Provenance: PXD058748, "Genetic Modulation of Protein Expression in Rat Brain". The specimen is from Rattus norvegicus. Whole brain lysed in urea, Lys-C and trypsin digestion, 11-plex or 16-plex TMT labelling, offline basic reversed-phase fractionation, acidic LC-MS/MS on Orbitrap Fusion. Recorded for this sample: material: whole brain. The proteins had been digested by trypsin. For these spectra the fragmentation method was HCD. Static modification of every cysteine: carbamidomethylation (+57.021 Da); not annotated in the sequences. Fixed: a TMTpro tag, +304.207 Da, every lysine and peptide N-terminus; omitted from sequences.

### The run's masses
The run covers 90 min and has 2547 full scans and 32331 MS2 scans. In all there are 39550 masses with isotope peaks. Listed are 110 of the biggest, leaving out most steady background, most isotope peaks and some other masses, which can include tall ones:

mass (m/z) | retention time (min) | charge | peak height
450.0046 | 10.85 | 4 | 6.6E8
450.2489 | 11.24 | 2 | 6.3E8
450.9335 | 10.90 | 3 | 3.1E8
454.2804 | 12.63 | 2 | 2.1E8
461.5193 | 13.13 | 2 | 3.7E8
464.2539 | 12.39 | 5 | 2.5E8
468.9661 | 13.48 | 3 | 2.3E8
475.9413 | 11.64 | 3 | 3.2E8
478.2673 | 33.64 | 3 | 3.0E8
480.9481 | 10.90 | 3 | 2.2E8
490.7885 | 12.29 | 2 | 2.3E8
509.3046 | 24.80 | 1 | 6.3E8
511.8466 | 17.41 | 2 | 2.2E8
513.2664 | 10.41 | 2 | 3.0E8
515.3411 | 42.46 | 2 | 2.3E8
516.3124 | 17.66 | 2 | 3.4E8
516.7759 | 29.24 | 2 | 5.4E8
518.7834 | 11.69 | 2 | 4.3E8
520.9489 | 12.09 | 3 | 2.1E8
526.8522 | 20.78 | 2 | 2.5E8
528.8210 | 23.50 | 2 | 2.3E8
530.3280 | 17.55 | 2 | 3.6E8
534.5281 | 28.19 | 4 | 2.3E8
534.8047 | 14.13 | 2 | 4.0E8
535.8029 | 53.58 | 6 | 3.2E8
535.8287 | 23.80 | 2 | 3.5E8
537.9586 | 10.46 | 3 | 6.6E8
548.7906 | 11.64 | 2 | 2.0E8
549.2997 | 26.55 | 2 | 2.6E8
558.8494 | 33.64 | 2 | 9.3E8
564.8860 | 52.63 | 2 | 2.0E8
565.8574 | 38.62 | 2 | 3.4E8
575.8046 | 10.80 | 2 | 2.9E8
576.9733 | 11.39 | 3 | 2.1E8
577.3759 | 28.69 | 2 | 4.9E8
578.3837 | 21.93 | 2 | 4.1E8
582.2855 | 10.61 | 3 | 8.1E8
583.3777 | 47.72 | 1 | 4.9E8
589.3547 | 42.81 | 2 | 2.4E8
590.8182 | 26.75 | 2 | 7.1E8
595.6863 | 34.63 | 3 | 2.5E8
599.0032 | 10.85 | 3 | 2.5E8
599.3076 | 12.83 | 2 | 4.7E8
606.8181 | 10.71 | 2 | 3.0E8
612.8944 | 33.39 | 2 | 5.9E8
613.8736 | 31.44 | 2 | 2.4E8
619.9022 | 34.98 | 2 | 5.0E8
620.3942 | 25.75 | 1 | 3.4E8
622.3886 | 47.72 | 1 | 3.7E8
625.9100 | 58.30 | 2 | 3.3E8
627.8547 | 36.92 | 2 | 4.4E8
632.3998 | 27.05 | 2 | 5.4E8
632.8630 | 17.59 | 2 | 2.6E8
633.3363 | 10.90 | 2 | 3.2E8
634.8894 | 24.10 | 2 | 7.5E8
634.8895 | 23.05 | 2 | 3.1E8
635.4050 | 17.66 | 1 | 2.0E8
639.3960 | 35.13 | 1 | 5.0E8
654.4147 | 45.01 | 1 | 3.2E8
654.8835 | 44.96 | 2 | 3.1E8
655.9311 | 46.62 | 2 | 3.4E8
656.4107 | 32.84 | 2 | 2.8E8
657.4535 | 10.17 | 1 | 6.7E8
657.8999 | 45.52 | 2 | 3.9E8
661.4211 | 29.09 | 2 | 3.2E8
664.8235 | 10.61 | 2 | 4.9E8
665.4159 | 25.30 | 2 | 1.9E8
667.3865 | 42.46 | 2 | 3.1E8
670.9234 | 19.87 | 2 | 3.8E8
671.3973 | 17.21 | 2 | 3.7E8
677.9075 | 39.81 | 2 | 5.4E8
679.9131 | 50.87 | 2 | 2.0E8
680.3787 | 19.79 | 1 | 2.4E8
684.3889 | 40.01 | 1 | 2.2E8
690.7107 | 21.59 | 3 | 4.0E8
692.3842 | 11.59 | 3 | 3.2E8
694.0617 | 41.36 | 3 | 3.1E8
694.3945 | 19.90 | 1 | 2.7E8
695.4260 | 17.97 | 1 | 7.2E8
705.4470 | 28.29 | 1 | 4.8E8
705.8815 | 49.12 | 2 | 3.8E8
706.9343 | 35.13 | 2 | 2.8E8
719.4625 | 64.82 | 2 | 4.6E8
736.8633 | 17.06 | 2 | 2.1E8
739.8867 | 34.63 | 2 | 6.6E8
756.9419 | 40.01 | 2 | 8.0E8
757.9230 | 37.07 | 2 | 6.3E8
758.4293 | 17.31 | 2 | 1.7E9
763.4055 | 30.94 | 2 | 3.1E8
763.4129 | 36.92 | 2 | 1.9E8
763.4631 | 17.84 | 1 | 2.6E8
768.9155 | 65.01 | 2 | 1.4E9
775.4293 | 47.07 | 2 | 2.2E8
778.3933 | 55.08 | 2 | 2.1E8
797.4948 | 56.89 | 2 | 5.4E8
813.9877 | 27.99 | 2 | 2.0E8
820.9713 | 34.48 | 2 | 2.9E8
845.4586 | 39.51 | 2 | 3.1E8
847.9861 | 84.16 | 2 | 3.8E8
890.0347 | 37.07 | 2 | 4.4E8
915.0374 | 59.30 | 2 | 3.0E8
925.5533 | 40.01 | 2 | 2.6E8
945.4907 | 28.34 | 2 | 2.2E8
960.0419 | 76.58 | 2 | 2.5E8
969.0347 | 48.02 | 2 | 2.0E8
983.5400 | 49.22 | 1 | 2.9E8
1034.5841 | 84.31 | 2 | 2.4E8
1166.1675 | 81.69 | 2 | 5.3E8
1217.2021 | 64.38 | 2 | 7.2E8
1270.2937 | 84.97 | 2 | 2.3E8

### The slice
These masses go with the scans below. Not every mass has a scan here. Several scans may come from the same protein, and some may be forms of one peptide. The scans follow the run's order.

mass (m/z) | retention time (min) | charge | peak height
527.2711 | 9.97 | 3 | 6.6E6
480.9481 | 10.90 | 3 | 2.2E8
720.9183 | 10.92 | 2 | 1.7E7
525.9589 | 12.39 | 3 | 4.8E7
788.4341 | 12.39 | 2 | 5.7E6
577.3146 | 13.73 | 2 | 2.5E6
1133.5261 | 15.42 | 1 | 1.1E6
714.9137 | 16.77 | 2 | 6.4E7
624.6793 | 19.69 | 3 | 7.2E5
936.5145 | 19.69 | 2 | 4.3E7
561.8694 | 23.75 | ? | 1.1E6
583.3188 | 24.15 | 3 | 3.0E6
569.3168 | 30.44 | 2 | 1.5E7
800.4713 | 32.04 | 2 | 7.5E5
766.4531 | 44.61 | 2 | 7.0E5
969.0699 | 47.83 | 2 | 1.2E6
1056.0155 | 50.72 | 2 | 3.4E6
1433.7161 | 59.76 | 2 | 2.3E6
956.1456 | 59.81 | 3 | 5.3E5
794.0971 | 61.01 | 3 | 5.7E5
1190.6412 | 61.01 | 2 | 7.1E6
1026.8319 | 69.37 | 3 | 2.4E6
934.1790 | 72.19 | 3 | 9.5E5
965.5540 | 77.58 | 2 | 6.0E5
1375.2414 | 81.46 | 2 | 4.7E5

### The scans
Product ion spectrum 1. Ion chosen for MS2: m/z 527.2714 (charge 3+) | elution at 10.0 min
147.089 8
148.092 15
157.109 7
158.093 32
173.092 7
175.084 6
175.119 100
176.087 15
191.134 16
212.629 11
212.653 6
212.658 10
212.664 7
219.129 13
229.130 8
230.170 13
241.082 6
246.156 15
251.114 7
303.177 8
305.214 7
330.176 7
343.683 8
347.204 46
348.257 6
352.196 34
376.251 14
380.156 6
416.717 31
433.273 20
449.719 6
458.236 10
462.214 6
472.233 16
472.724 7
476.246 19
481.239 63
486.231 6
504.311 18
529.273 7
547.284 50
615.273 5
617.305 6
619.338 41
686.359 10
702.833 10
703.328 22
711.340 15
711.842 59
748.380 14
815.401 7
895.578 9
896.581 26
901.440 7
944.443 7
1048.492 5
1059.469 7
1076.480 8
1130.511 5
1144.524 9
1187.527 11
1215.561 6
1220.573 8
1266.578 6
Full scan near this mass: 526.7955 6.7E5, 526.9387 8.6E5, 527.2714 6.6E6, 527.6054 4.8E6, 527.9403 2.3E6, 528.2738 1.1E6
Possible peptides:
- AGADEERAETAR - secure, 99%
Protein: T-complex protein 1 subunit beta (Cct2, Q5XIM9)
Peak annotations: {"y1-H2O": 157.109, "y1-NH3": 158.093, "TA internal": 173.092, "y1": 175.119, "y2-NH3": 229.130, "y2": 246.156, "cleaved tag": 305.214, "y3-NH3": 330.176, "y6-NH3²⁺": 343.683, "y3": 347.204, "a1": 348.257, "y6²⁺": 352.196, "b1": 376.251, "y7²⁺": 416.717, "b2": 433.273, "y4-H2O": 458.236, "y8-H2O²⁺": 472.233, "y8-NH3²⁺": 472.724, "y4": 476.246, "y8²⁺": 481.239, "EERA internal": 486.231, "b3": 504.311, "y5-H2O": 529.273, "y5": 547.284, "b9²⁺": 617.305, "b4": 619.338, "y6-NH3": 686.359, "b5": 748.380, "y7-NH3": 815.401, "y8-NH3": 944.443, "y9-NH3": 1059.469, "y10-NH3": 1130.511, "y11-NH3": 1187.527}

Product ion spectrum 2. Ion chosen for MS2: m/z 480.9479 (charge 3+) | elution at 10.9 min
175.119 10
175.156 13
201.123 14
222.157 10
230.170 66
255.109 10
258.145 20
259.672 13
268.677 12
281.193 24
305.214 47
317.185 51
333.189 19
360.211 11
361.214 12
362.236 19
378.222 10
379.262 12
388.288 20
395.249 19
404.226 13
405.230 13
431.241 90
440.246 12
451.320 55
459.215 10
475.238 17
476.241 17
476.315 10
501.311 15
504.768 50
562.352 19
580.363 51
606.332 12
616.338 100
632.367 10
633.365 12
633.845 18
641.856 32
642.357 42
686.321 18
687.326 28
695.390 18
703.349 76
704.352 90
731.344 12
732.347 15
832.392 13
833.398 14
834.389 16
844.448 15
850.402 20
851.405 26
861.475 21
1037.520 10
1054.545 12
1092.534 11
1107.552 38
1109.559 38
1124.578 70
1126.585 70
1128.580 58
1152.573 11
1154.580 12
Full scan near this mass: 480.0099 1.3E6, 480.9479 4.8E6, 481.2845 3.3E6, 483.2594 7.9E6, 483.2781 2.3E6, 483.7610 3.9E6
Possible peptides:
- GRDLDEK - secure, 99%
Protein: Microtubule-associated protein 1A (Map1a, P34926)
Peak annotations: {"b2²⁺": 259.672, "cleaved tag": 305.214, "b3²⁺": 317.185, "b1": 362.236, "b5²⁺": 431.241, "y1": 451.320, "b2-NH3": 501.311, "y2-H2O": 562.352, "y2": 580.363, "b3-NH3": 616.338, "b3": 633.365, "y3": 695.390, "b5-NH3": 844.448, "b5": 861.475}

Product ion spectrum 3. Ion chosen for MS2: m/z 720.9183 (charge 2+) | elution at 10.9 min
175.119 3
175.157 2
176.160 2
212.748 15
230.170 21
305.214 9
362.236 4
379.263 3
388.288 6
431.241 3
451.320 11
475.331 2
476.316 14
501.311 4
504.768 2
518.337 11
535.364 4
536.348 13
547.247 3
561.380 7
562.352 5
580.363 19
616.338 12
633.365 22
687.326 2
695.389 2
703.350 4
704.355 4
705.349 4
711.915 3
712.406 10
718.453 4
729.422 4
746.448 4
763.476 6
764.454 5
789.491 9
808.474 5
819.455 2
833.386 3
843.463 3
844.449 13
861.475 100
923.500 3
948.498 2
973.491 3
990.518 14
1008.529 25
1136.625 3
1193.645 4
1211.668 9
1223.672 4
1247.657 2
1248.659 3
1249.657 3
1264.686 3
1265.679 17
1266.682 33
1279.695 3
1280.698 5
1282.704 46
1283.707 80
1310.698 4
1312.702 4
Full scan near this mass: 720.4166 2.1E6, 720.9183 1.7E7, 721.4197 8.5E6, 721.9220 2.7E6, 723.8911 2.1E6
Same neutral mass as scan 2, in a different charge state and at about the same time. Recurring here: that scan's b1, b3, b5, b5²⁺, y1, y2 and y3.
Possible peptides:
- GRDLDEK - secure, 99%
Protein: Microtubule-associated protein 1A (Map1a, P34926)
Peak annotations: {"cleaved tag": 305.214, "b1": 362.236, "b5²⁺": 431.241, "y1": 451.320, "b2-NH3": 501.311, "b2": 518.337, "y2-H2O": 562.352, "y2": 580.363, "b3-NH3": 616.338, "b3": 633.365, "y3": 695.389, "precursor-H2O²⁺": 711.915, "precursor-NH3²⁺": 712.406, "a4": 718.453, "b4-NH3": 729.422, "b4": 746.448, "y4": 808.474, "b5-H2O": 843.463, "b5-NH3": 844.449, "b5": 861.475, "y5": 923.500, "b6-NH3": 973.491, "b6": 990.518}

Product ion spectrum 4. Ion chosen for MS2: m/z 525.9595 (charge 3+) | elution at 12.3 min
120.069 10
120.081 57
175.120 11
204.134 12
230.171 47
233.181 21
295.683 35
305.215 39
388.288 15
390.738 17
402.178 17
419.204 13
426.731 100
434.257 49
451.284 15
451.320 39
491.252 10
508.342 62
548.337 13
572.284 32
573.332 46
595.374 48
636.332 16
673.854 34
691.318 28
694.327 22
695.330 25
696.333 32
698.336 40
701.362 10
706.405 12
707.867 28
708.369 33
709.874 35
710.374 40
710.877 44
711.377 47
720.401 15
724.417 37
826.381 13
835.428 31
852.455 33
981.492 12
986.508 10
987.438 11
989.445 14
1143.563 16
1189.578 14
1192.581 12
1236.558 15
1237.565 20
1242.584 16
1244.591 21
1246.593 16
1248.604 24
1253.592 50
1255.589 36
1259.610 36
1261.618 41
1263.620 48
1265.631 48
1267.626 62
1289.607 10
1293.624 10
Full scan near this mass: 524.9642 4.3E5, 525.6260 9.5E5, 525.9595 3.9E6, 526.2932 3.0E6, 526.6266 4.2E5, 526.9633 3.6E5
Possible peptides:
- ERFDESGK - secure, 99%
Protein: Tubulin polymerization-promoting protein family member 3 (Tppp3, Q5PPN5)
Peak annotations: {"Imm-F": 120.081, "b2²⁺": 295.683, "cleaved tag": 305.215, "RFD internal": 419.204, "b4²⁺": 426.731, "b1": 434.257, "y1": 451.320, "b5²⁺": 491.252, "y2": 508.342, "b2-NH3": 573.332, "y3": 595.374, "y4-H2O": 706.405, "b3-NH3": 720.401, "y4": 724.417, "b4-NH3": 835.428, "b4": 852.455, "b5": 981.492, "y6": 986.508}

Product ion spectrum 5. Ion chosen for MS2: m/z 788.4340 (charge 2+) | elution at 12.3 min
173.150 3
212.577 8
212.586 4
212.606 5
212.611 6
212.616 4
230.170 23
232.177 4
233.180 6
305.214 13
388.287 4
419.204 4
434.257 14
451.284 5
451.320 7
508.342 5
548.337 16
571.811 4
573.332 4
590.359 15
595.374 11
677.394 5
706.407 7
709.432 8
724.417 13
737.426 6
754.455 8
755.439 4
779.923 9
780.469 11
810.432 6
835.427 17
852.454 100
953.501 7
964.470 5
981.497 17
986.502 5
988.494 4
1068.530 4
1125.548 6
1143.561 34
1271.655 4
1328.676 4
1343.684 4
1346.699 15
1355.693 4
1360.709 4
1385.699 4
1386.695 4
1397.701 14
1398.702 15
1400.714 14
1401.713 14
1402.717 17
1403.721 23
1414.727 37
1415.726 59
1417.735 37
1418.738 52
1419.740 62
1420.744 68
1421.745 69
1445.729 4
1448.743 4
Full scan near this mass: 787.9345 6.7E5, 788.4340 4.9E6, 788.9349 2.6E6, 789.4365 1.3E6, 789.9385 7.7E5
Same neutral mass as scan 4, in a different charge state and at about the same time. Shared peaks include scan 4's b1, b4, b5, y1, y2, y3 and y4.
Possible peptides:
- ERFDESGK - secure, 99%
Protein: Tubulin polymerization-promoting protein family member 3 (Tppp3, Q5PPN5)
Peak annotations: {"cleaved tag": 305.214, "RFD internal": 419.204, "b1": 434.257, "y1": 451.320, "y2": 508.342, "y7²⁺": 571.811, "b2-NH3": 573.332, "b2": 590.359, "y3": 595.374, "y4-H2O": 706.407, "a3": 709.432, "y4": 724.417, "b3": 737.426, "precursor-NH3²⁺": 779.923, "b4-NH3": 835.427, "b4": 852.454, "a5": 953.501, "b5-NH3": 964.470, "b5": 981.497, "b6": 1068.530, "b7": 1125.548}

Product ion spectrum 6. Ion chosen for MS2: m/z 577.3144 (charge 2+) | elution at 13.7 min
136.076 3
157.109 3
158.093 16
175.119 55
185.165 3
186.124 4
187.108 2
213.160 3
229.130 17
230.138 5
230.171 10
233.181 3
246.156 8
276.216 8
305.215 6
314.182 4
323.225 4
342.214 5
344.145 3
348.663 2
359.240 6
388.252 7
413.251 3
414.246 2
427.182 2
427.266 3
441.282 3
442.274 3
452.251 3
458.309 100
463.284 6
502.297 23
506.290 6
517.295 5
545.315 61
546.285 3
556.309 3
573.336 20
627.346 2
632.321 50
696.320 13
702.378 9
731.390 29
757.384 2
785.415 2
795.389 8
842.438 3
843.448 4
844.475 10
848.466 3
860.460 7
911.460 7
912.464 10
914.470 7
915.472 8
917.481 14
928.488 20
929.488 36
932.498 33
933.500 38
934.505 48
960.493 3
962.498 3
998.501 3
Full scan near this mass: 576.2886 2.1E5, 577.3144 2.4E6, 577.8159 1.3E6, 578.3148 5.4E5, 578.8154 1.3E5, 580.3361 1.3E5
Possible peptides:
- M[Oxidation]EDVIAR - secure, 99%
Protein: Regulator of G-protein signaling 7 (Rgs7, P49803)
Peak annotations: {"y1-H2O": 157.109, "y1-NH3": 158.093, "y1": 175.119, "y2-NH3": 229.130, "y2": 246.156, "cleaved tag": 305.215, "y3-NH3": 342.214, "EDV internal": 344.145, "y3": 359.240, "y4-NH3": 441.282, "b1": 452.251, "y4": 458.309, "b2-CH4SO": 517.295, "precursor-CH4SO²⁺": 545.315, "y5-NH3": 556.309, "y5": 573.336, "b3-CH4SO": 632.321, "b3": 696.320, "y6": 702.378, "b4-CH4SO": 731.390, "b4": 795.389, "b5-CH4SO": 844.475}

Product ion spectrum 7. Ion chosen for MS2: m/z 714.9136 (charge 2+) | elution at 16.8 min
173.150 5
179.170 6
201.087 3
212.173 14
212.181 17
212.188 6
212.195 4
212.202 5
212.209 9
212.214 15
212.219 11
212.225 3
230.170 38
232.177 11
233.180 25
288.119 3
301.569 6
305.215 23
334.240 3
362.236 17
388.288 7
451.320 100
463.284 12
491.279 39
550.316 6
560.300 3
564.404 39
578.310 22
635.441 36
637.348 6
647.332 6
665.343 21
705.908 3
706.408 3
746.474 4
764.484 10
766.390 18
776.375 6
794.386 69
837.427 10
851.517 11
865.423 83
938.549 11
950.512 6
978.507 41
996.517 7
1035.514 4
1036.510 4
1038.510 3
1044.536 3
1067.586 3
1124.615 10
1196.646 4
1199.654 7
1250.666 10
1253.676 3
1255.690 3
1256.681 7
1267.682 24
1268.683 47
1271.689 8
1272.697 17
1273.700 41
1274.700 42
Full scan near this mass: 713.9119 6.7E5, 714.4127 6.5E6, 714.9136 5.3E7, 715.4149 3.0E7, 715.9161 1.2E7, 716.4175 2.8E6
Possible peptides:
- GESSEALK - secure, 99%
Protein: Microtubule-associated protein 1A (Map1a, P34926)
Peak annotations: {"EA internal": 201.087, "SEA internal": 288.119, "cleaved tag": 305.215, "a1": 334.240, "b1": 362.236, "y1": 451.320, "a2": 463.284, "b2": 491.279, "a3": 550.316, "b3-H2O": 560.300, "y2": 564.404, "b3": 578.310, "y3": 635.441, "a4": 637.348, "b4-H2O": 647.332, "b4": 665.343, "precursor-H2O²⁺": 705.908, "precursor-H2O²⁺ 13C": 706.408, "y4-H2O": 746.474, "y4": 764.484, "a5": 766.390, "b5-H2O": 776.375, "b5": 794.386, "a6": 837.427, "y5": 851.517, "b6": 865.423, "y6": 938.549, "a7": 950.512, "b7": 978.507, "y7": 1067.586}

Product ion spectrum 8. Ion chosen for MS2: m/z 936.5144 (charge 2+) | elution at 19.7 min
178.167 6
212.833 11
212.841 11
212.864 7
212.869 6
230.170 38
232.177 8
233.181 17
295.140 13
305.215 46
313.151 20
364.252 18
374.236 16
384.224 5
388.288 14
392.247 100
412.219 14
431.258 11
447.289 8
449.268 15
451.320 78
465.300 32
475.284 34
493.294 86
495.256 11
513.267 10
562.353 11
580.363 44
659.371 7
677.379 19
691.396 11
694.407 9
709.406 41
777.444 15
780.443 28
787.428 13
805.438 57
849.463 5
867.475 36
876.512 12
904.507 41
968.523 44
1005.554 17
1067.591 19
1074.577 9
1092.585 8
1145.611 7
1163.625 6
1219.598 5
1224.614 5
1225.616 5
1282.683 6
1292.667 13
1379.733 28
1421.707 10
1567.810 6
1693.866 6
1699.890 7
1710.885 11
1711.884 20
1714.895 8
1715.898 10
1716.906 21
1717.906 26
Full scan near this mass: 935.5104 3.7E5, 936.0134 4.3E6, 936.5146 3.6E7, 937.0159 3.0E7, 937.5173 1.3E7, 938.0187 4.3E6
Possible peptides:
- STPSQVTSAEEK - secure, 99%
Protein: Microtubule-associated protein 1A (Map1a, P34926)
Peak annotations: {"PSQ-H2O internal": 295.140, "cleaved tag": 305.215, "PSQ internal": 313.151, "a1": 364.252, "b1": 392.247, "PSQV internal": 412.219, "y1": 451.320, "a2": 465.300, "b2-H2O": 475.284, "b2": 493.294, "PSQVT internal": 513.267, "a3": 562.353, "y2": 580.363, "b4-H2O": 659.371, "b4": 677.379, "y3-H2O": 691.396, "y3": 709.406, "a5": 777.444, "y4": 780.443, "b5-H2O": 787.428, "b5": 805.438, "y5-H2O": 849.463, "y5": 867.475, "a6": 876.512, "b6": 904.507, "y6": 968.523, "b7": 1005.554, "y7": 1067.591, "b8-H2O": 1074.577, "b8": 1092.585, "b9-H2O": 1145.611, "b9": 1163.625, "y9": 1282.683, "b10": 1292.667, "y10": 1379.733, "b11": 1421.707}

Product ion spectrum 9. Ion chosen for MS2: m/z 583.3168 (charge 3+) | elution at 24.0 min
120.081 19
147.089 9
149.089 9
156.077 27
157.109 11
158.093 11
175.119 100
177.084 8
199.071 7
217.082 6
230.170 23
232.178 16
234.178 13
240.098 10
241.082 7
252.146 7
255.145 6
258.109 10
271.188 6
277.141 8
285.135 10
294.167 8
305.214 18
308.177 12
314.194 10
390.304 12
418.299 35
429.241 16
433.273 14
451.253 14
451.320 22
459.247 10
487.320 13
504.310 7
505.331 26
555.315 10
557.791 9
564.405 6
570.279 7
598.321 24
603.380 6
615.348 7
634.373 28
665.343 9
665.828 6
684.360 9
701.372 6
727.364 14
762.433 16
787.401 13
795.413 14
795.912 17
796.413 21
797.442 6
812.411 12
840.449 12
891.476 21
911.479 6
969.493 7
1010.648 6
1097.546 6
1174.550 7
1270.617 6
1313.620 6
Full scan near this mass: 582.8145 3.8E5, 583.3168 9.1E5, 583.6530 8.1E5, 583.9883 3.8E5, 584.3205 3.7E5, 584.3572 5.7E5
Possible peptides:
- LSEQELEFHRR - secure, 99%
Protein: MICOS complex subunit Mic60 (Immt, Q3KR86)
Peak annotations: {"Imm-F": 120.081, "y1-H2O": 157.109, "y1-NH3": 158.093, "y1": 175.119, "SE-H2O internal": 199.071, "SE internal": 217.082, "EQ-H2O internal": 240.098, "EQ internal": 258.109, "FH internal": 285.135, "HR internal": 294.167, "cleaved tag": 305.214, "y4²⁺": 308.177, "y2-NH3": 314.194, "a1": 390.304, "b1": 418.299, "y6²⁺": 429.241, "y3-NH3": 451.253, "b2-H2O": 487.320, "b2": 505.331, "y8²⁺": 557.791, "EFHR internal": 570.279, "y4-NH3": 598.321, "y4": 615.348, "b3": 634.373, "y10²⁺": 665.828, "y5-NH3": 727.364, "b4": 762.433, "y6-NH3": 840.449, "b5": 891.476, "y7-NH3": 969.493, "y8-NH3": 1097.546, "y10-NH3": 1313.620}

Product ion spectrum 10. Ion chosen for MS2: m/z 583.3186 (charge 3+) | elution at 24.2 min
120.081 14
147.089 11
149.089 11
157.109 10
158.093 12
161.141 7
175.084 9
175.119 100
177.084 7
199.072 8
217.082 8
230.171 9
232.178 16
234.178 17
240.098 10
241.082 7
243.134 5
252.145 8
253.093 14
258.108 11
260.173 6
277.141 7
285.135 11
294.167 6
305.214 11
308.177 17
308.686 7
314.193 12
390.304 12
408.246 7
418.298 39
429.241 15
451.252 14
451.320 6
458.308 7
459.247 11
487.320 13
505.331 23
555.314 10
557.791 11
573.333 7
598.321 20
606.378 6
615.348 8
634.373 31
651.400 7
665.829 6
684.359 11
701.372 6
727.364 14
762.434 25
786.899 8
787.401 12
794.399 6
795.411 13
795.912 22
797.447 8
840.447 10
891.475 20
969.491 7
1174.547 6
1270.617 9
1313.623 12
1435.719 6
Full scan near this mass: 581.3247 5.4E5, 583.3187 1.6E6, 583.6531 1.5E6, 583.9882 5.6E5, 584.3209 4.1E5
The same precursor as scan 9 and at about the same time. Recurring here: that scan's b4, b5, y1, y4, y4²⁺, y6²⁺, y8²⁺ and y10²⁺.
Possible peptides:
- LSEQELEFHRR - secure, 99%
Protein: MICOS complex subunit Mic60 (Immt, Q3KR86)
Peak annotations: {"Imm-F": 120.081, "y1-H2O": 157.109, "y1-NH3": 158.093, "y1": 175.119, "SE-H2O internal": 199.072, "SE internal": 217.082, "EQ-H2O internal": 240.098, "EL internal": 243.134, "EQ internal": 258.108, "FH internal": 285.135, "HR internal": 294.167, "cleaved tag": 305.214, "y4²⁺": 308.177, "y2-NH3": 314.193, "a1": 390.304, "b1": 418.298, "y6²⁺": 429.241, "y3-NH3": 451.252, "b2-H2O": 487.320, "b2": 505.331, "y8²⁺": 557.791, "y4-NH3": 598.321, "a3": 606.378, "y4": 615.348, "b3": 634.373, "y10²⁺": 665.829, "y5-NH3": 727.364, "b4": 762.434, "y6-NH3": 840.447, "b5": 891.475, "y7-NH3": 969.491, "y10-NH3": 1313.623}

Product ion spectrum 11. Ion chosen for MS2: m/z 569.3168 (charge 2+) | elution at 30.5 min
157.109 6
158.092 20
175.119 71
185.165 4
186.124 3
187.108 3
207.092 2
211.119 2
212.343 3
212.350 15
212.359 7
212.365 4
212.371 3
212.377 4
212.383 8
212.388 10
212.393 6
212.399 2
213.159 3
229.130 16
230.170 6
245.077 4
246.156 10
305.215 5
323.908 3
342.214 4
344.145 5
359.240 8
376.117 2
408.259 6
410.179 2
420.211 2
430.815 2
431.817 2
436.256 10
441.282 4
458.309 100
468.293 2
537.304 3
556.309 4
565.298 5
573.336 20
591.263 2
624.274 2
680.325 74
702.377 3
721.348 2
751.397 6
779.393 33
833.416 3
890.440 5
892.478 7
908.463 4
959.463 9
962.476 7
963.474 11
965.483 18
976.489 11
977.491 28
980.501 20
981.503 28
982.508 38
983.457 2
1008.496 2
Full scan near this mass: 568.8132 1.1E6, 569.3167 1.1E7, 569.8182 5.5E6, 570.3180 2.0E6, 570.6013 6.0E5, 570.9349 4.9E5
Against scan 6, the neutral mass is about 16.00 Da lighter. Recurring here: scan 6's y1, y2, y3, y4, y5 and y6. Moved by the same mass: that scan's b1 to 436.256, b3 to 680.325, b4 to 779.393.
Possible peptides:
- MEDVIAR - secure, 99%
Protein: Regulator of G-protein signaling 7 (Rgs7, P49803)
Peak annotations: {"y1-H2O": 157.109, "y1-NH3": 158.092, "y1": 175.119, "VI-CO internal": 185.165, "VI internal": 213.159, "y2-NH3": 229.130, "ED internal": 245.077, "y2": 246.156, "cleaved tag": 305.215, "y3-NH3": 342.214, "EDV internal": 344.145, "y3": 359.240, "a1": 408.259, "b1": 436.256, "y4-NH3": 441.282, "y4": 458.309, "a2": 537.304, "y5-NH3": 556.309, "b2": 565.298, "y5": 573.336, "b3": 680.325, "y6": 702.377, "a4": 751.397, "b4": 779.393, "b5": 892.478}

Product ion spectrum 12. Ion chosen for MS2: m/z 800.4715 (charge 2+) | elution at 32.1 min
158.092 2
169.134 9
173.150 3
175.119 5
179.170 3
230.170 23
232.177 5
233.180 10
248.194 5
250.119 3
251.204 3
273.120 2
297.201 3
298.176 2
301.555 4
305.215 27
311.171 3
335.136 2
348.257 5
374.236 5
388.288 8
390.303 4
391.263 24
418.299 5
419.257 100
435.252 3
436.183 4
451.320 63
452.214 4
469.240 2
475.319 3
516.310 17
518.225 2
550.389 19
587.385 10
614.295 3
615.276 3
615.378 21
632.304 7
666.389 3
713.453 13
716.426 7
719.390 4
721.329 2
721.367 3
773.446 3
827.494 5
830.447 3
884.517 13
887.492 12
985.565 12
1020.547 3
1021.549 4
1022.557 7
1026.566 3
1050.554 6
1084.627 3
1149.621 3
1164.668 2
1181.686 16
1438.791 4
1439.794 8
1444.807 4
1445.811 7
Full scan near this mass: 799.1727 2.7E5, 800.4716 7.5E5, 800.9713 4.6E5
Possible peptides:
- NPVTGNYVK - secure, 99%
Protein: 5'-AMP-activated protein kinase catalytic subunit alpha-2 (Prkaa2, Q09137)
Peak annotations: {"TGN internal": 273.120, "PVT internal": 298.176, "cleaved tag": 305.215, "GNY internal": 335.136, "a1": 391.263, "b1": 419.257, "TGNY internal": 436.183, "y1": 451.320, "PVTGN internal": 469.240, "b2": 516.310, "y2": 550.389, "a3": 587.385, "b3": 615.378, "PVTGNY internal": 632.304, "y3": 713.453, "b4": 716.426, "b5": 773.446, "y4": 827.494, "y5": 884.517, "b6": 887.492, "y6": 985.565, "a7": 1022.557, "b7": 1050.554, "y7": 1084.627, "b8": 1149.621, "y8-NH3": 1164.668, "y8": 1181.686}

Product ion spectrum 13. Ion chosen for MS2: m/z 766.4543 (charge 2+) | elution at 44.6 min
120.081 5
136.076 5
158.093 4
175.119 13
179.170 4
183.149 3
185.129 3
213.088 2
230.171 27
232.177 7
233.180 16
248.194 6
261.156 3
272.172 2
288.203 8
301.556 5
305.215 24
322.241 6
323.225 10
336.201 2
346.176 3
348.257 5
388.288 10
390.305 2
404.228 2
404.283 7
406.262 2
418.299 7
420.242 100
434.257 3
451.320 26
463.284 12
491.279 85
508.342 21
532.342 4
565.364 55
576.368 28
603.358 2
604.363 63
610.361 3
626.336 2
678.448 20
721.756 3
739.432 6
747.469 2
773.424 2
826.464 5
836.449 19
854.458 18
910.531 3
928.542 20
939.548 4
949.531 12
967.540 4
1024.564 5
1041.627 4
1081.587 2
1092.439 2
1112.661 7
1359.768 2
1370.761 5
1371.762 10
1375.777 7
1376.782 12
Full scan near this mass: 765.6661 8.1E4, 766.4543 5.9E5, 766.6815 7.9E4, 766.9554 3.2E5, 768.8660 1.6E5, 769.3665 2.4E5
Possible peptides:
- DAIYSLGGK - secure, 99%
Protein: Kelch repeat and BTB domain containing 4 (Kbtbd4, A0A0G2K102)
Peak annotations: {"Imm-Y": 136.076, "AI internal": 185.129, "cleaved tag": 305.215, "b1": 420.242, "y1": 451.320, "a2": 463.284, "b2": 491.279, "y2": 508.342, "y3": 565.364, "a3": 576.368, "b3": 604.363, "y4": 678.448, "y5-H2O": 747.469, "a5": 826.464, "b5-H2O": 836.449, "b5": 854.458, "y6-H2O": 910.531, "y6": 928.542, "a6": 939.548, "b6-H2O": 949.531, "b6": 967.540, "b7": 1024.564, "y7": 1041.627, "b8": 1081.587, "y8": 1112.661}

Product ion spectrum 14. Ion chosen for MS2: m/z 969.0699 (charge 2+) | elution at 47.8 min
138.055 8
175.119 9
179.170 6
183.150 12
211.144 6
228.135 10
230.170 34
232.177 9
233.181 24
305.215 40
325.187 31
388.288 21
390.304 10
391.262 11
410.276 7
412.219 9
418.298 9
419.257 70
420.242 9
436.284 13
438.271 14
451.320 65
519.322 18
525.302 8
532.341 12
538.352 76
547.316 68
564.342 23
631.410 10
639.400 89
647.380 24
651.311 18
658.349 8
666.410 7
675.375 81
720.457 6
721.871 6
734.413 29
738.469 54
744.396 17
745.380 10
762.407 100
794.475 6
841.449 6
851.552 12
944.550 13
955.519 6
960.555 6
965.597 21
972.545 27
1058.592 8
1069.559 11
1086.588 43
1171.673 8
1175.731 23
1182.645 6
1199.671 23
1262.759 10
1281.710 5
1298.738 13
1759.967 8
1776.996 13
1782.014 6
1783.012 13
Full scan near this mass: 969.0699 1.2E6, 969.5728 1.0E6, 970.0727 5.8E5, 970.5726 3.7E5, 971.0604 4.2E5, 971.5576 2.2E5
Possible peptides:
- NQQSPINIVTSK - secure, 99%
Protein: Carbonic anhydrase 4 (Ca4, P48284)
Peak annotations: {"PI-CO internal": 183.150, "PI internal": 211.144, "IN internal": 228.135, "cleaved tag": 305.215, "PIN internal": 325.187, "a1": 391.262, "SPIN internal": 412.219, "b1": 419.257, "PINI internal": 438.271, "y1": 451.320, "a2": 519.322, "y2": 538.352, "b2": 547.316, "y3": 639.400, "a3": 647.380, "b3-NH3": 658.349, "b3": 675.375, "y4-H2O": 720.457, "a4": 734.413, "y4": 738.469, "b4-H2O": 744.396, "b4-NH3": 745.380, "b4": 762.407, "b5-H2O": 841.449, "y5": 851.552, "a6": 944.550, "b6-NH3": 955.519, "precursor-NH3²⁺": 960.555, "y6": 965.597, "b6": 972.545, "a7": 1058.592, "b7-NH3": 1069.559, "b7": 1086.588, "a8": 1171.673, "y8": 1175.731, "b8-NH3": 1182.645, "b8": 1199.671, "y9": 1262.759, "b9-NH3": 1281.710, "b9": 1298.738}

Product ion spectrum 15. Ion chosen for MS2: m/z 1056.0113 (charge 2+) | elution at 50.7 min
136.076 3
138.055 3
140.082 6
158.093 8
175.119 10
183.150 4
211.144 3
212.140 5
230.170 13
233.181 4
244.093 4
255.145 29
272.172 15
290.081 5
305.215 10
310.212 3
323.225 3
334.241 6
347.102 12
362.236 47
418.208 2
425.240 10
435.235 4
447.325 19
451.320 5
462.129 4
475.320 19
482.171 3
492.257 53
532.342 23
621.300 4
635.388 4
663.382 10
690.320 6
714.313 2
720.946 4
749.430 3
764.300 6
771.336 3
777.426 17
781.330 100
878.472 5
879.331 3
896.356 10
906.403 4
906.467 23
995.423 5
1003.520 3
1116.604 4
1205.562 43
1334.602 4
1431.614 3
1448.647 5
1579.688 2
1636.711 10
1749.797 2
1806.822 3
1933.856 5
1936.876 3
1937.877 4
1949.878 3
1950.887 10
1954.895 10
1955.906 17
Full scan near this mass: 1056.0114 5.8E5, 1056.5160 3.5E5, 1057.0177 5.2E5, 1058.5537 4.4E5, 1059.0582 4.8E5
Possible peptides:
- GIGMNEPLVDCEGYPR - secure, 99%
Protein: 26S proteasome non-ATPase regulatory subunit 9 (Psmd9, Q9WTV5)
Peak annotations: {"Imm-Y": 136.076, "y1-NH3": 158.093, "y1": 175.119, "PL-CO internal": 183.150, "PL internal": 211.144, "NE internal": 244.093, "y2-NH3": 255.145, "y2": 272.172, "CE internal": 290.081, "cleaved tag": 305.215, "PLV internal": 310.212, "a1": 334.241, "CEG internal": 347.102, "b1": 362.236, "y3-NH3": 418.208, "PLVD internal": 425.240, "y3": 435.235, "a2": 447.325, "DCEG internal": 462.129, "b2": 475.320, "y4": 492.257, "b3": 532.342, "y5": 621.300, "a4": 635.388, "b4": 663.382, "PLVDCE internal": 714.313, "a5": 749.430, "y6-NH3": 764.300, "b5": 777.426, "y6": 781.330, "a6": 878.472, "y7-NH3": 879.331, "y7": 896.356, "b6": 906.467, "y8": 995.423, "b7": 1003.520, "b8": 1116.604, "y10": 1205.562, "y11": 1334.602, "y12-NH3": 1431.614, "y12": 1448.647, "y13": 1579.688, "y14": 1636.711, "y15": 1749.797}

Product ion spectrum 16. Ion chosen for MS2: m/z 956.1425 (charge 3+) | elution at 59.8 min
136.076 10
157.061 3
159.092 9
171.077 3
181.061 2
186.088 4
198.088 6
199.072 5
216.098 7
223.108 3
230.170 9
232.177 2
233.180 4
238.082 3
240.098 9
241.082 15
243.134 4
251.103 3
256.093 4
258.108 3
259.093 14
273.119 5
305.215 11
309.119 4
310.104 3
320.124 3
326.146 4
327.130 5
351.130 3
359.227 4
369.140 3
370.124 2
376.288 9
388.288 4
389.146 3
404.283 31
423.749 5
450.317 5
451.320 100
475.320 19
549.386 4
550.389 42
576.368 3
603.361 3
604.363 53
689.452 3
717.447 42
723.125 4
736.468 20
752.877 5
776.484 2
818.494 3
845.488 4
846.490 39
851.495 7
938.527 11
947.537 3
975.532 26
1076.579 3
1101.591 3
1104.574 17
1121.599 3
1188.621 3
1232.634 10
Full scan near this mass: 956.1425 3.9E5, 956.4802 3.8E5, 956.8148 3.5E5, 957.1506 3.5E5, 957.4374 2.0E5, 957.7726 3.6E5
Possible peptides:
- VAELEEEQSQGSSSYSDWVK - secure, 99%
Protein: Microtubule-associated protein 1A (Map1a, P34926)
Peak annotations: {"Imm-Y": 136.076, "Imm-W": 159.092, "QG internal": 186.088, "QS-H2O internal": 198.088, "QS internal": 216.098, "SY-CO internal": 223.108, "EQ-H2O internal": 240.098, "EE-H2O internal": 241.082, "EL internal": 243.134, "SY internal": 251.103, "EQ internal": 258.108, "EE internal": 259.093, "SQG internal": 273.119, "cleaved tag": 305.215, "a1": 376.288, "SDW internal": 389.146, "b1": 404.283, "y1": 451.320, "b2": 475.320, "y2": 550.389, "a3": 576.368, "b3": 604.363, "a4": 689.452, "b4": 717.447, "y3": 736.468, "a5": 818.494, "b5": 846.490, "y4": 851.495, "y5": 938.527, "a6": 947.537, "b6": 975.532, "a7": 1076.579, "y6": 1101.591, "b7": 1104.574, "y7": 1188.621, "b8": 1232.634}

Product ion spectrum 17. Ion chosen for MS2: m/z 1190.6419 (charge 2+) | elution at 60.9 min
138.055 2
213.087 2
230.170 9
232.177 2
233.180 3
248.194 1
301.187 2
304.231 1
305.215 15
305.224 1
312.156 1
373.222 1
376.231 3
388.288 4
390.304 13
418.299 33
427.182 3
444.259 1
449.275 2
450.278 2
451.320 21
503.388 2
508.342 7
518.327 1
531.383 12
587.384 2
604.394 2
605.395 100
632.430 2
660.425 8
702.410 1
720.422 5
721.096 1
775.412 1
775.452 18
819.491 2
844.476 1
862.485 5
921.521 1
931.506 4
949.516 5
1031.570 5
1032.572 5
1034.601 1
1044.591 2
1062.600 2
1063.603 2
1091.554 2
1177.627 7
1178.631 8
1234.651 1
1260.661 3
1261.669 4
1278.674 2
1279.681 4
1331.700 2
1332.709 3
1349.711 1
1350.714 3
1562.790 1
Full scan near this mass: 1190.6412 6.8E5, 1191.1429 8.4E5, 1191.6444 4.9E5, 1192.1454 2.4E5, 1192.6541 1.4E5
Possible peptides:
- LLEDSSLDTAPDVDPGK - secure, 99%
Protein: RAS protein activator like 1 (Rasal1, D3ZHY9)
Peak annotations: {"PD internal": 213.087, "cleaved tag": 305.215, "PDV internal": 312.156, "a1": 390.304, "b1": 418.299, "PDVD internal": 427.182, "y1": 451.320, "a2": 503.388, "y2": 508.342, "b2": 531.383, "y3-H2O": 587.384, "y3": 605.395, "a3": 632.430, "b3": 660.425, "y4-H2O": 702.410, "y4": 720.422, "b4": 775.452, "y5": 819.491, "b5-H2O": 844.476, "b5": 862.485, "a6": 921.521, "b6-H2O": 931.506, "b6": 949.516, "y7": 1031.570, "y7 13C": 1032.572, "a7": 1034.601, "b7-H2O": 1044.591, "b7": 1062.600, "b7 13C": 1063.603, "b8": 1177.627, "b8 13C": 1178.631, "b9-H2O": 1260.661, "b9-H2O 13C": 1261.669, "b9": 1278.674, "b10-H2O": 1331.700, "b10-H2O 13C": 1332.709, "b10": 1349.711}

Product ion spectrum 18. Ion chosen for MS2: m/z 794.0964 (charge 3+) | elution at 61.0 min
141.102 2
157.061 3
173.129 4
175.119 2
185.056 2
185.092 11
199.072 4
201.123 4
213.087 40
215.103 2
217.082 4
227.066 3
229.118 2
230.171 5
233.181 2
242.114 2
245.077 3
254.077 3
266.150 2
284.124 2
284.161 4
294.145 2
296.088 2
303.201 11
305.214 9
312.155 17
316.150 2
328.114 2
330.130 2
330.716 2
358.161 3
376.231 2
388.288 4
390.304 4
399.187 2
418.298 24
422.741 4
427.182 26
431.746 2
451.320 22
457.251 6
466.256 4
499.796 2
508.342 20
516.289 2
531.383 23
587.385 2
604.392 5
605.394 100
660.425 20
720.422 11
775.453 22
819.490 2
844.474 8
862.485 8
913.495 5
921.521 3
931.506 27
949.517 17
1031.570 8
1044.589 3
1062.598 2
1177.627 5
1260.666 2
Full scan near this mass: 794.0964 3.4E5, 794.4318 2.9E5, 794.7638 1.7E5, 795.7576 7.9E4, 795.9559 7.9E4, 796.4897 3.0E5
Same neutral mass as scan 17, in a different charge state and at about the same time. Shared peaks include that scan's b7, b8, y1, y2, y3, y4, y5 and y7.
Possible peptides:
- LLEDSSLDTAPDVDPGK - secure, 99%
Protein: RAS protein activator like 1 (Rasal1, D3ZHY9)
Peak annotations: {"SL-CO internal": 173.129, "PD-CO internal": 185.092, "DT-H2O internal": 199.072, "SL internal": 201.123, "PD internal": 213.087, "DV internal": 215.103, "DT internal": 217.082, "ED-H2O internal": 227.066, "LD internal": 229.118, "ED internal": 245.077, "APD internal": 284.124, "y3²⁺": 303.201, "cleaved tag": 305.214, "PDV internal": 312.155, "SLD internal": 316.150, "DVD internal": 330.130, "LED internal": 358.161, "a1": 390.304, "b1": 418.298, "PDVD internal": 427.182, "y1": 451.320, "y2": 508.342, "y7²⁺": 516.289, "b2": 531.383, "y3-H2O": 587.385, "y3": 605.394, "b3": 660.425, "y4": 720.422, "b4": 775.453, "y5": 819.490, "b5-H2O": 844.474, "b5": 862.485, "a6": 921.521, "b6-H2O": 931.506, "b6": 949.517, "y7": 1031.570, "b7-H2O": 1044.589, "b7": 1062.598, "b8": 1177.627, "b9-H2O": 1260.666}

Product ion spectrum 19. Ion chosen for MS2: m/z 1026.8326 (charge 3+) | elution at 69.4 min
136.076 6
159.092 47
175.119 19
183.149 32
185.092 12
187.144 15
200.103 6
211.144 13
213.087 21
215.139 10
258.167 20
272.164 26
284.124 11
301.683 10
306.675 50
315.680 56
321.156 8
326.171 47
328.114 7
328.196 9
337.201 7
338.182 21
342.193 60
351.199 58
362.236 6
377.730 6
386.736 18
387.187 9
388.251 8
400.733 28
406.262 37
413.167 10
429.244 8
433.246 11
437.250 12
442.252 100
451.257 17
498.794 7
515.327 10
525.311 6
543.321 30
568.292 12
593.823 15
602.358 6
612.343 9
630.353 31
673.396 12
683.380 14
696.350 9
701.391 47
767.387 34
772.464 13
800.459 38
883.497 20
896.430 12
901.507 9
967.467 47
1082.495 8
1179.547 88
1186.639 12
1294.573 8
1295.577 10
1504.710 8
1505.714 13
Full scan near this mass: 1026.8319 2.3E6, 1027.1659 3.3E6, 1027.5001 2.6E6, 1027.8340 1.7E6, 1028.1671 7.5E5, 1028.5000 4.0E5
Possible peptides:
- THSAVTLGDWSDPLDPDAEAQMVYR - secure, 99%
Protein: RAS protein activator like 1 (Rasal1, D3ZHY9)
Peak annotations: {"Imm-Y": 136.076, "Imm-W": 159.092, "y1": 175.119, "PL-CO internal": 183.149, "DP-CO internal": 185.092, "TL-CO internal": 187.144, "AQ internal": 200.103, "PL internal": 211.144, "DP internal": 213.087, "TL internal": 215.139, "b2²⁺": 272.164, "PDA internal": 284.124, "b3-H2O²⁺": 306.675, "b3²⁺": 315.680, "y2-NH3": 321.156, "DPL internal": 326.171, "DPD internal": 328.114, "y2": 338.182, "b4-H2O²⁺": 342.193, "b4²⁺": 351.199, "TLGD internal": 387.187, "b5²⁺": 400.733, "b1": 406.262, "PDAE internal": 413.167, "y3": 437.250, "b6-H2O²⁺": 442.252, "b6²⁺": 451.257, "b7-H2O²⁺": 498.794, "a2": 515.327, "b2-H2O": 525.311, "b2": 543.321, "y4": 568.292, "b9²⁺": 593.823, "a3": 602.358, "b3-H2O": 612.343, "b3": 630.353, "a4": 673.396, "b4-H2O": 683.380, "y5": 696.350, "b4": 701.391, "y6": 767.387, "a5": 772.464, "b5": 800.459, "b6-H2O": 883.497, "y7": 896.430, "b6": 901.507, "y8": 967.467, "y9": 1082.495, "y10": 1179.547, "b9": 1186.639, "y11": 1294.573, "y11 13C": 1295.577, "y13": 1504.710, "y13 13C": 1505.714}

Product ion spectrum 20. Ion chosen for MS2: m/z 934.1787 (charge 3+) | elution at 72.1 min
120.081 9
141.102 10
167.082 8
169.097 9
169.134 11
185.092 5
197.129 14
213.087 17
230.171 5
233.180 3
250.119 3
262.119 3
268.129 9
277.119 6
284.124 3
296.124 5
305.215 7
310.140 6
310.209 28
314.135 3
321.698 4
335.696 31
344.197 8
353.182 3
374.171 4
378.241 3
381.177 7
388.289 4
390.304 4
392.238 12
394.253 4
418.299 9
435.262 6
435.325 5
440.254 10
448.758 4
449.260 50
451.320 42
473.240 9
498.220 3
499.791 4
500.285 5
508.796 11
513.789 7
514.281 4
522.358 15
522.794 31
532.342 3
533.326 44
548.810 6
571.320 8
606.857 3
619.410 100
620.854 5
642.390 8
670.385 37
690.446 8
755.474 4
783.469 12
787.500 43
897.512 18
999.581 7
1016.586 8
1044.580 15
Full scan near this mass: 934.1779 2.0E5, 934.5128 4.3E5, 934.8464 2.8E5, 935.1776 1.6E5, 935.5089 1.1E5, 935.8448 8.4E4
Possible peptides:
- LDHINFPVFEPSTPDPAPAK - secure, 99%
Protein: Nonsense-mediated mRNA decay factor SMG8 (Smg8, D3ZQ80)
Peak annotations: {"Imm-F": 120.081, "PA-CO internal": 141.102, "PS-H2O internal": 167.082, "PA internal": 169.097, "PV-CO internal": 169.134, "PS internal": 185.092, "PV internal": 197.129, "PD internal": 213.087, "NF internal": 262.119, "FE internal": 277.119, "DPA internal": 284.124, "EPS-H2O internal": 296.124, "cleaved tag": 305.215, "PDP internal": 310.140, "y3²⁺": 310.209, "EPS internal": 314.135, "b3²⁺": 335.696, "FPV internal": 344.197, "FEP internal": 374.171, "PDPA internal": 381.177, "a1": 390.304, "b4²⁺": 392.238, "y5²⁺": 394.253, "b1": 418.299, "b5-H2O²⁺": 440.254, "b5²⁺": 449.260, "y1": 451.320, "PVFE internal": 473.240, "PSTPD internal": 498.220, "b6-H2O²⁺": 513.789, "b6-NH3²⁺": 514.281, "y2": 522.358, "b6²⁺": 522.794, "b2": 533.326, "b7²⁺": 571.320, "y3": 619.410, "b8²⁺": 620.854, "a3": 642.390, "b3": 670.385, "y4": 690.446, "a4": 755.474, "b4": 783.469, "y5": 787.500, "b5": 897.512, "y7": 999.581, "a6": 1016.586, "b6": 1044.580}

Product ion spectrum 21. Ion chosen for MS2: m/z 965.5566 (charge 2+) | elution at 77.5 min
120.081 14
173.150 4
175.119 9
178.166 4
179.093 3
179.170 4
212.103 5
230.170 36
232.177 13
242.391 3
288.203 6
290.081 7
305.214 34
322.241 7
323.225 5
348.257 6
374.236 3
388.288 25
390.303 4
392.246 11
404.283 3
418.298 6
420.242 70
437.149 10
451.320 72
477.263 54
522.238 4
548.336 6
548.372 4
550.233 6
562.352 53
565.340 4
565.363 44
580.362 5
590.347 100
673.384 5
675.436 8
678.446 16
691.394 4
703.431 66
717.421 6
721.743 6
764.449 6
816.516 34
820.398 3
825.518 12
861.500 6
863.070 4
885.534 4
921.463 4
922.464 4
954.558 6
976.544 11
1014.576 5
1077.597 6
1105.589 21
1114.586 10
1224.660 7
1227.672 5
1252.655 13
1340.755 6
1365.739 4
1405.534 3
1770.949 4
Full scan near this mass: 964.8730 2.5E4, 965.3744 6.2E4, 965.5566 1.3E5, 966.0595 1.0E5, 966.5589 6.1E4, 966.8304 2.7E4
Possible peptides:
- DGIILCEFINK - secure, 99%
Protein: Calponin-1 (Cnn1, Q08290)
Peak annotations: {"Imm-F": 120.081, "CE internal": 290.081, "cleaved tag": 305.214, "a1": 392.246, "b1": 420.242, "CEF internal": 437.149, "y1": 451.320, "b2": 477.263, "y2-NH3": 548.336, "LCEF internal": 550.233, "a3": 562.352, "y2": 565.363, "b3": 590.347, "a4": 675.436, "y3": 678.446, "b4": 703.431, "b5": 816.516, "y4": 825.518, "y5": 954.558, "b6": 976.544, "a7": 1077.597, "b7": 1105.589, "y6": 1114.586, "a8": 1224.660, "y7": 1227.672, "b8": 1252.655, "y8": 1340.755, "b9": 1365.739}

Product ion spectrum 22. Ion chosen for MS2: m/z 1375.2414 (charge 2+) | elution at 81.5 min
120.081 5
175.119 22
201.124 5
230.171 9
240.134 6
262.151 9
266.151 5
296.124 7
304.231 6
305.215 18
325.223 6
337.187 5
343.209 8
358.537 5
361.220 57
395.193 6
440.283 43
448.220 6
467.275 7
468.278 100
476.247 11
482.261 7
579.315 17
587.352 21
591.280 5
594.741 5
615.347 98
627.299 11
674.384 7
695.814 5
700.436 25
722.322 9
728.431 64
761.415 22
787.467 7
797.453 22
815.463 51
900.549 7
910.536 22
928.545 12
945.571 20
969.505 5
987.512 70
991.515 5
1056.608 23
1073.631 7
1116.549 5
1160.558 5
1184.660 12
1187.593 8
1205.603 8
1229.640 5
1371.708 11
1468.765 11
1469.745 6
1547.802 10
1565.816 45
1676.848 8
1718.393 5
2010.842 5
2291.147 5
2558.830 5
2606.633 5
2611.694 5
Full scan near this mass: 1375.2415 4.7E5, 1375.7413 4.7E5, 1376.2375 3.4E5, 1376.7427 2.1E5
Possible peptides:
- YFISLQQPPAALEPESVVDVSR - secure, 99%
Protein: Ring finger protein 25 (Rnf25, A0ABK0LA20)
Peak annotations: {"Imm-F": 120.081, "y1": 175.119, "IS internal": 201.124, "PAA internal": 240.134, "y2": 262.151, "PPA internal": 266.151, "cleaved tag": 305.215, "PPAA internal": 337.187, "y3-H2O": 343.209, "y3": 361.220, "a1": 440.283, "b1": 468.278, "y4": 476.247, "PAALE internal": 482.261, "PPAALE internal": 579.315, "a2": 587.352, "b2": 615.347, "PESVVD internal": 627.299, "y6": 674.384, "a3": 700.436, "b3": 728.431, "y7": 761.415, "a4": 787.467, "b4-H2O": 797.453, "b4": 815.463, "a5": 900.549, "b5-H2O": 910.536, "b5": 928.545, "y9-H2O": 969.505, "y9": 987.512, "b6": 1056.608, "y10": 1116.549, "b7": 1184.660, "y11": 1229.640, "y13": 1371.708, "y14": 1468.765, "y15-H2O": 1547.802, "y15": 1565.816, "y16-NH3": 1676.848}

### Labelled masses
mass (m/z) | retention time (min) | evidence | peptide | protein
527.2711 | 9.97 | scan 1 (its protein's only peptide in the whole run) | AGADEERAETAR | Cct2 (rests on one peptide)
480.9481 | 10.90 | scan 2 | GRDLDEK | Map1a
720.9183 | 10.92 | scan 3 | GRDLDEK | Map1a
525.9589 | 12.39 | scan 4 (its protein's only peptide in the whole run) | ERFDESGK | Tppp3 (rests on one peptide)
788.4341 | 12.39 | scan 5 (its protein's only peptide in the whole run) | ERFDESGK | Tppp3 (rests on one peptide)
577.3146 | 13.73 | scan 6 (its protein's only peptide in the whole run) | M[Oxidation]EDVIAR | Rgs7 (rests on one peptide)
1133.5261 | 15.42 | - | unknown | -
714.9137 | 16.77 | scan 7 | GESSEALK | Map1a
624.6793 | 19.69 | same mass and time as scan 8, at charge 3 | STPSQVTSAEEK | Map1a
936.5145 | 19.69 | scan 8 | STPSQVTSAEEK | Map1a
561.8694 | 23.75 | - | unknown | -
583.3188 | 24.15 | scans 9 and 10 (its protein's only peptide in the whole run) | LSEQELEFHRR | Immt (rests on one peptide)
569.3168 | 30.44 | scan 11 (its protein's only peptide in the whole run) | MEDVIAR | Rgs7 (rests on one peptide)
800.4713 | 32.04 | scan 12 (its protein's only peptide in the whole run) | NPVTGNYVK | Prkaa2 (rests on one peptide)
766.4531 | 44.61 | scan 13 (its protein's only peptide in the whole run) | DAIYSLGGK | Kbtbd4 (rests on one peptide)
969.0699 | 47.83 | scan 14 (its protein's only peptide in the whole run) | NQQSPINIVTSK | Ca4 (rests on one peptide)
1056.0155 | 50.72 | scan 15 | GIGMNEPLVDCEGYPR | Psmd9
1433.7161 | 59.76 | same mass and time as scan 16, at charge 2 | VAELEEEQSQGSSSYSDWVK | Map1a
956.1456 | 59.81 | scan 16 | VAELEEEQSQGSSSYSDWVK | Map1a
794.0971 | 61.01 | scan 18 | LLEDSSLDTAPDVDPGK | Rasal1
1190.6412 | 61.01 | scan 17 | LLEDSSLDTAPDVDPGK | Rasal1
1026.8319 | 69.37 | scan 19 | THSAVTLGDWSDPLDPDAEAQMVYR | Rasal1
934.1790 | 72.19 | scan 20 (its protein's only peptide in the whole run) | LDHINFPVFEPSTPDPAPAK | Smg8 (rests on one peptide)
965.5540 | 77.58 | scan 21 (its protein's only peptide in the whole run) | DGIILCEFINK | Cnn1 (rests on one peptide)
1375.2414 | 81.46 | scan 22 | YFISLQQPPAALEPESVVDVSR | Rnf25

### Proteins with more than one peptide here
- Scans 2, 3, 7, 8 and 16: 4 peptides of Microtubule-associated protein 1A (Map1a, P34926). These scans cover residues 106-125, 382-389, 1380-1386 and 2620-2631 of its 2774 residues.
- Scans 17, 18 and 19: 2 peptides of RAS protein activator like 1 (Rasal1, D3ZHY9). These scans cover residues 707-731 and 744-760 of its 801 residues.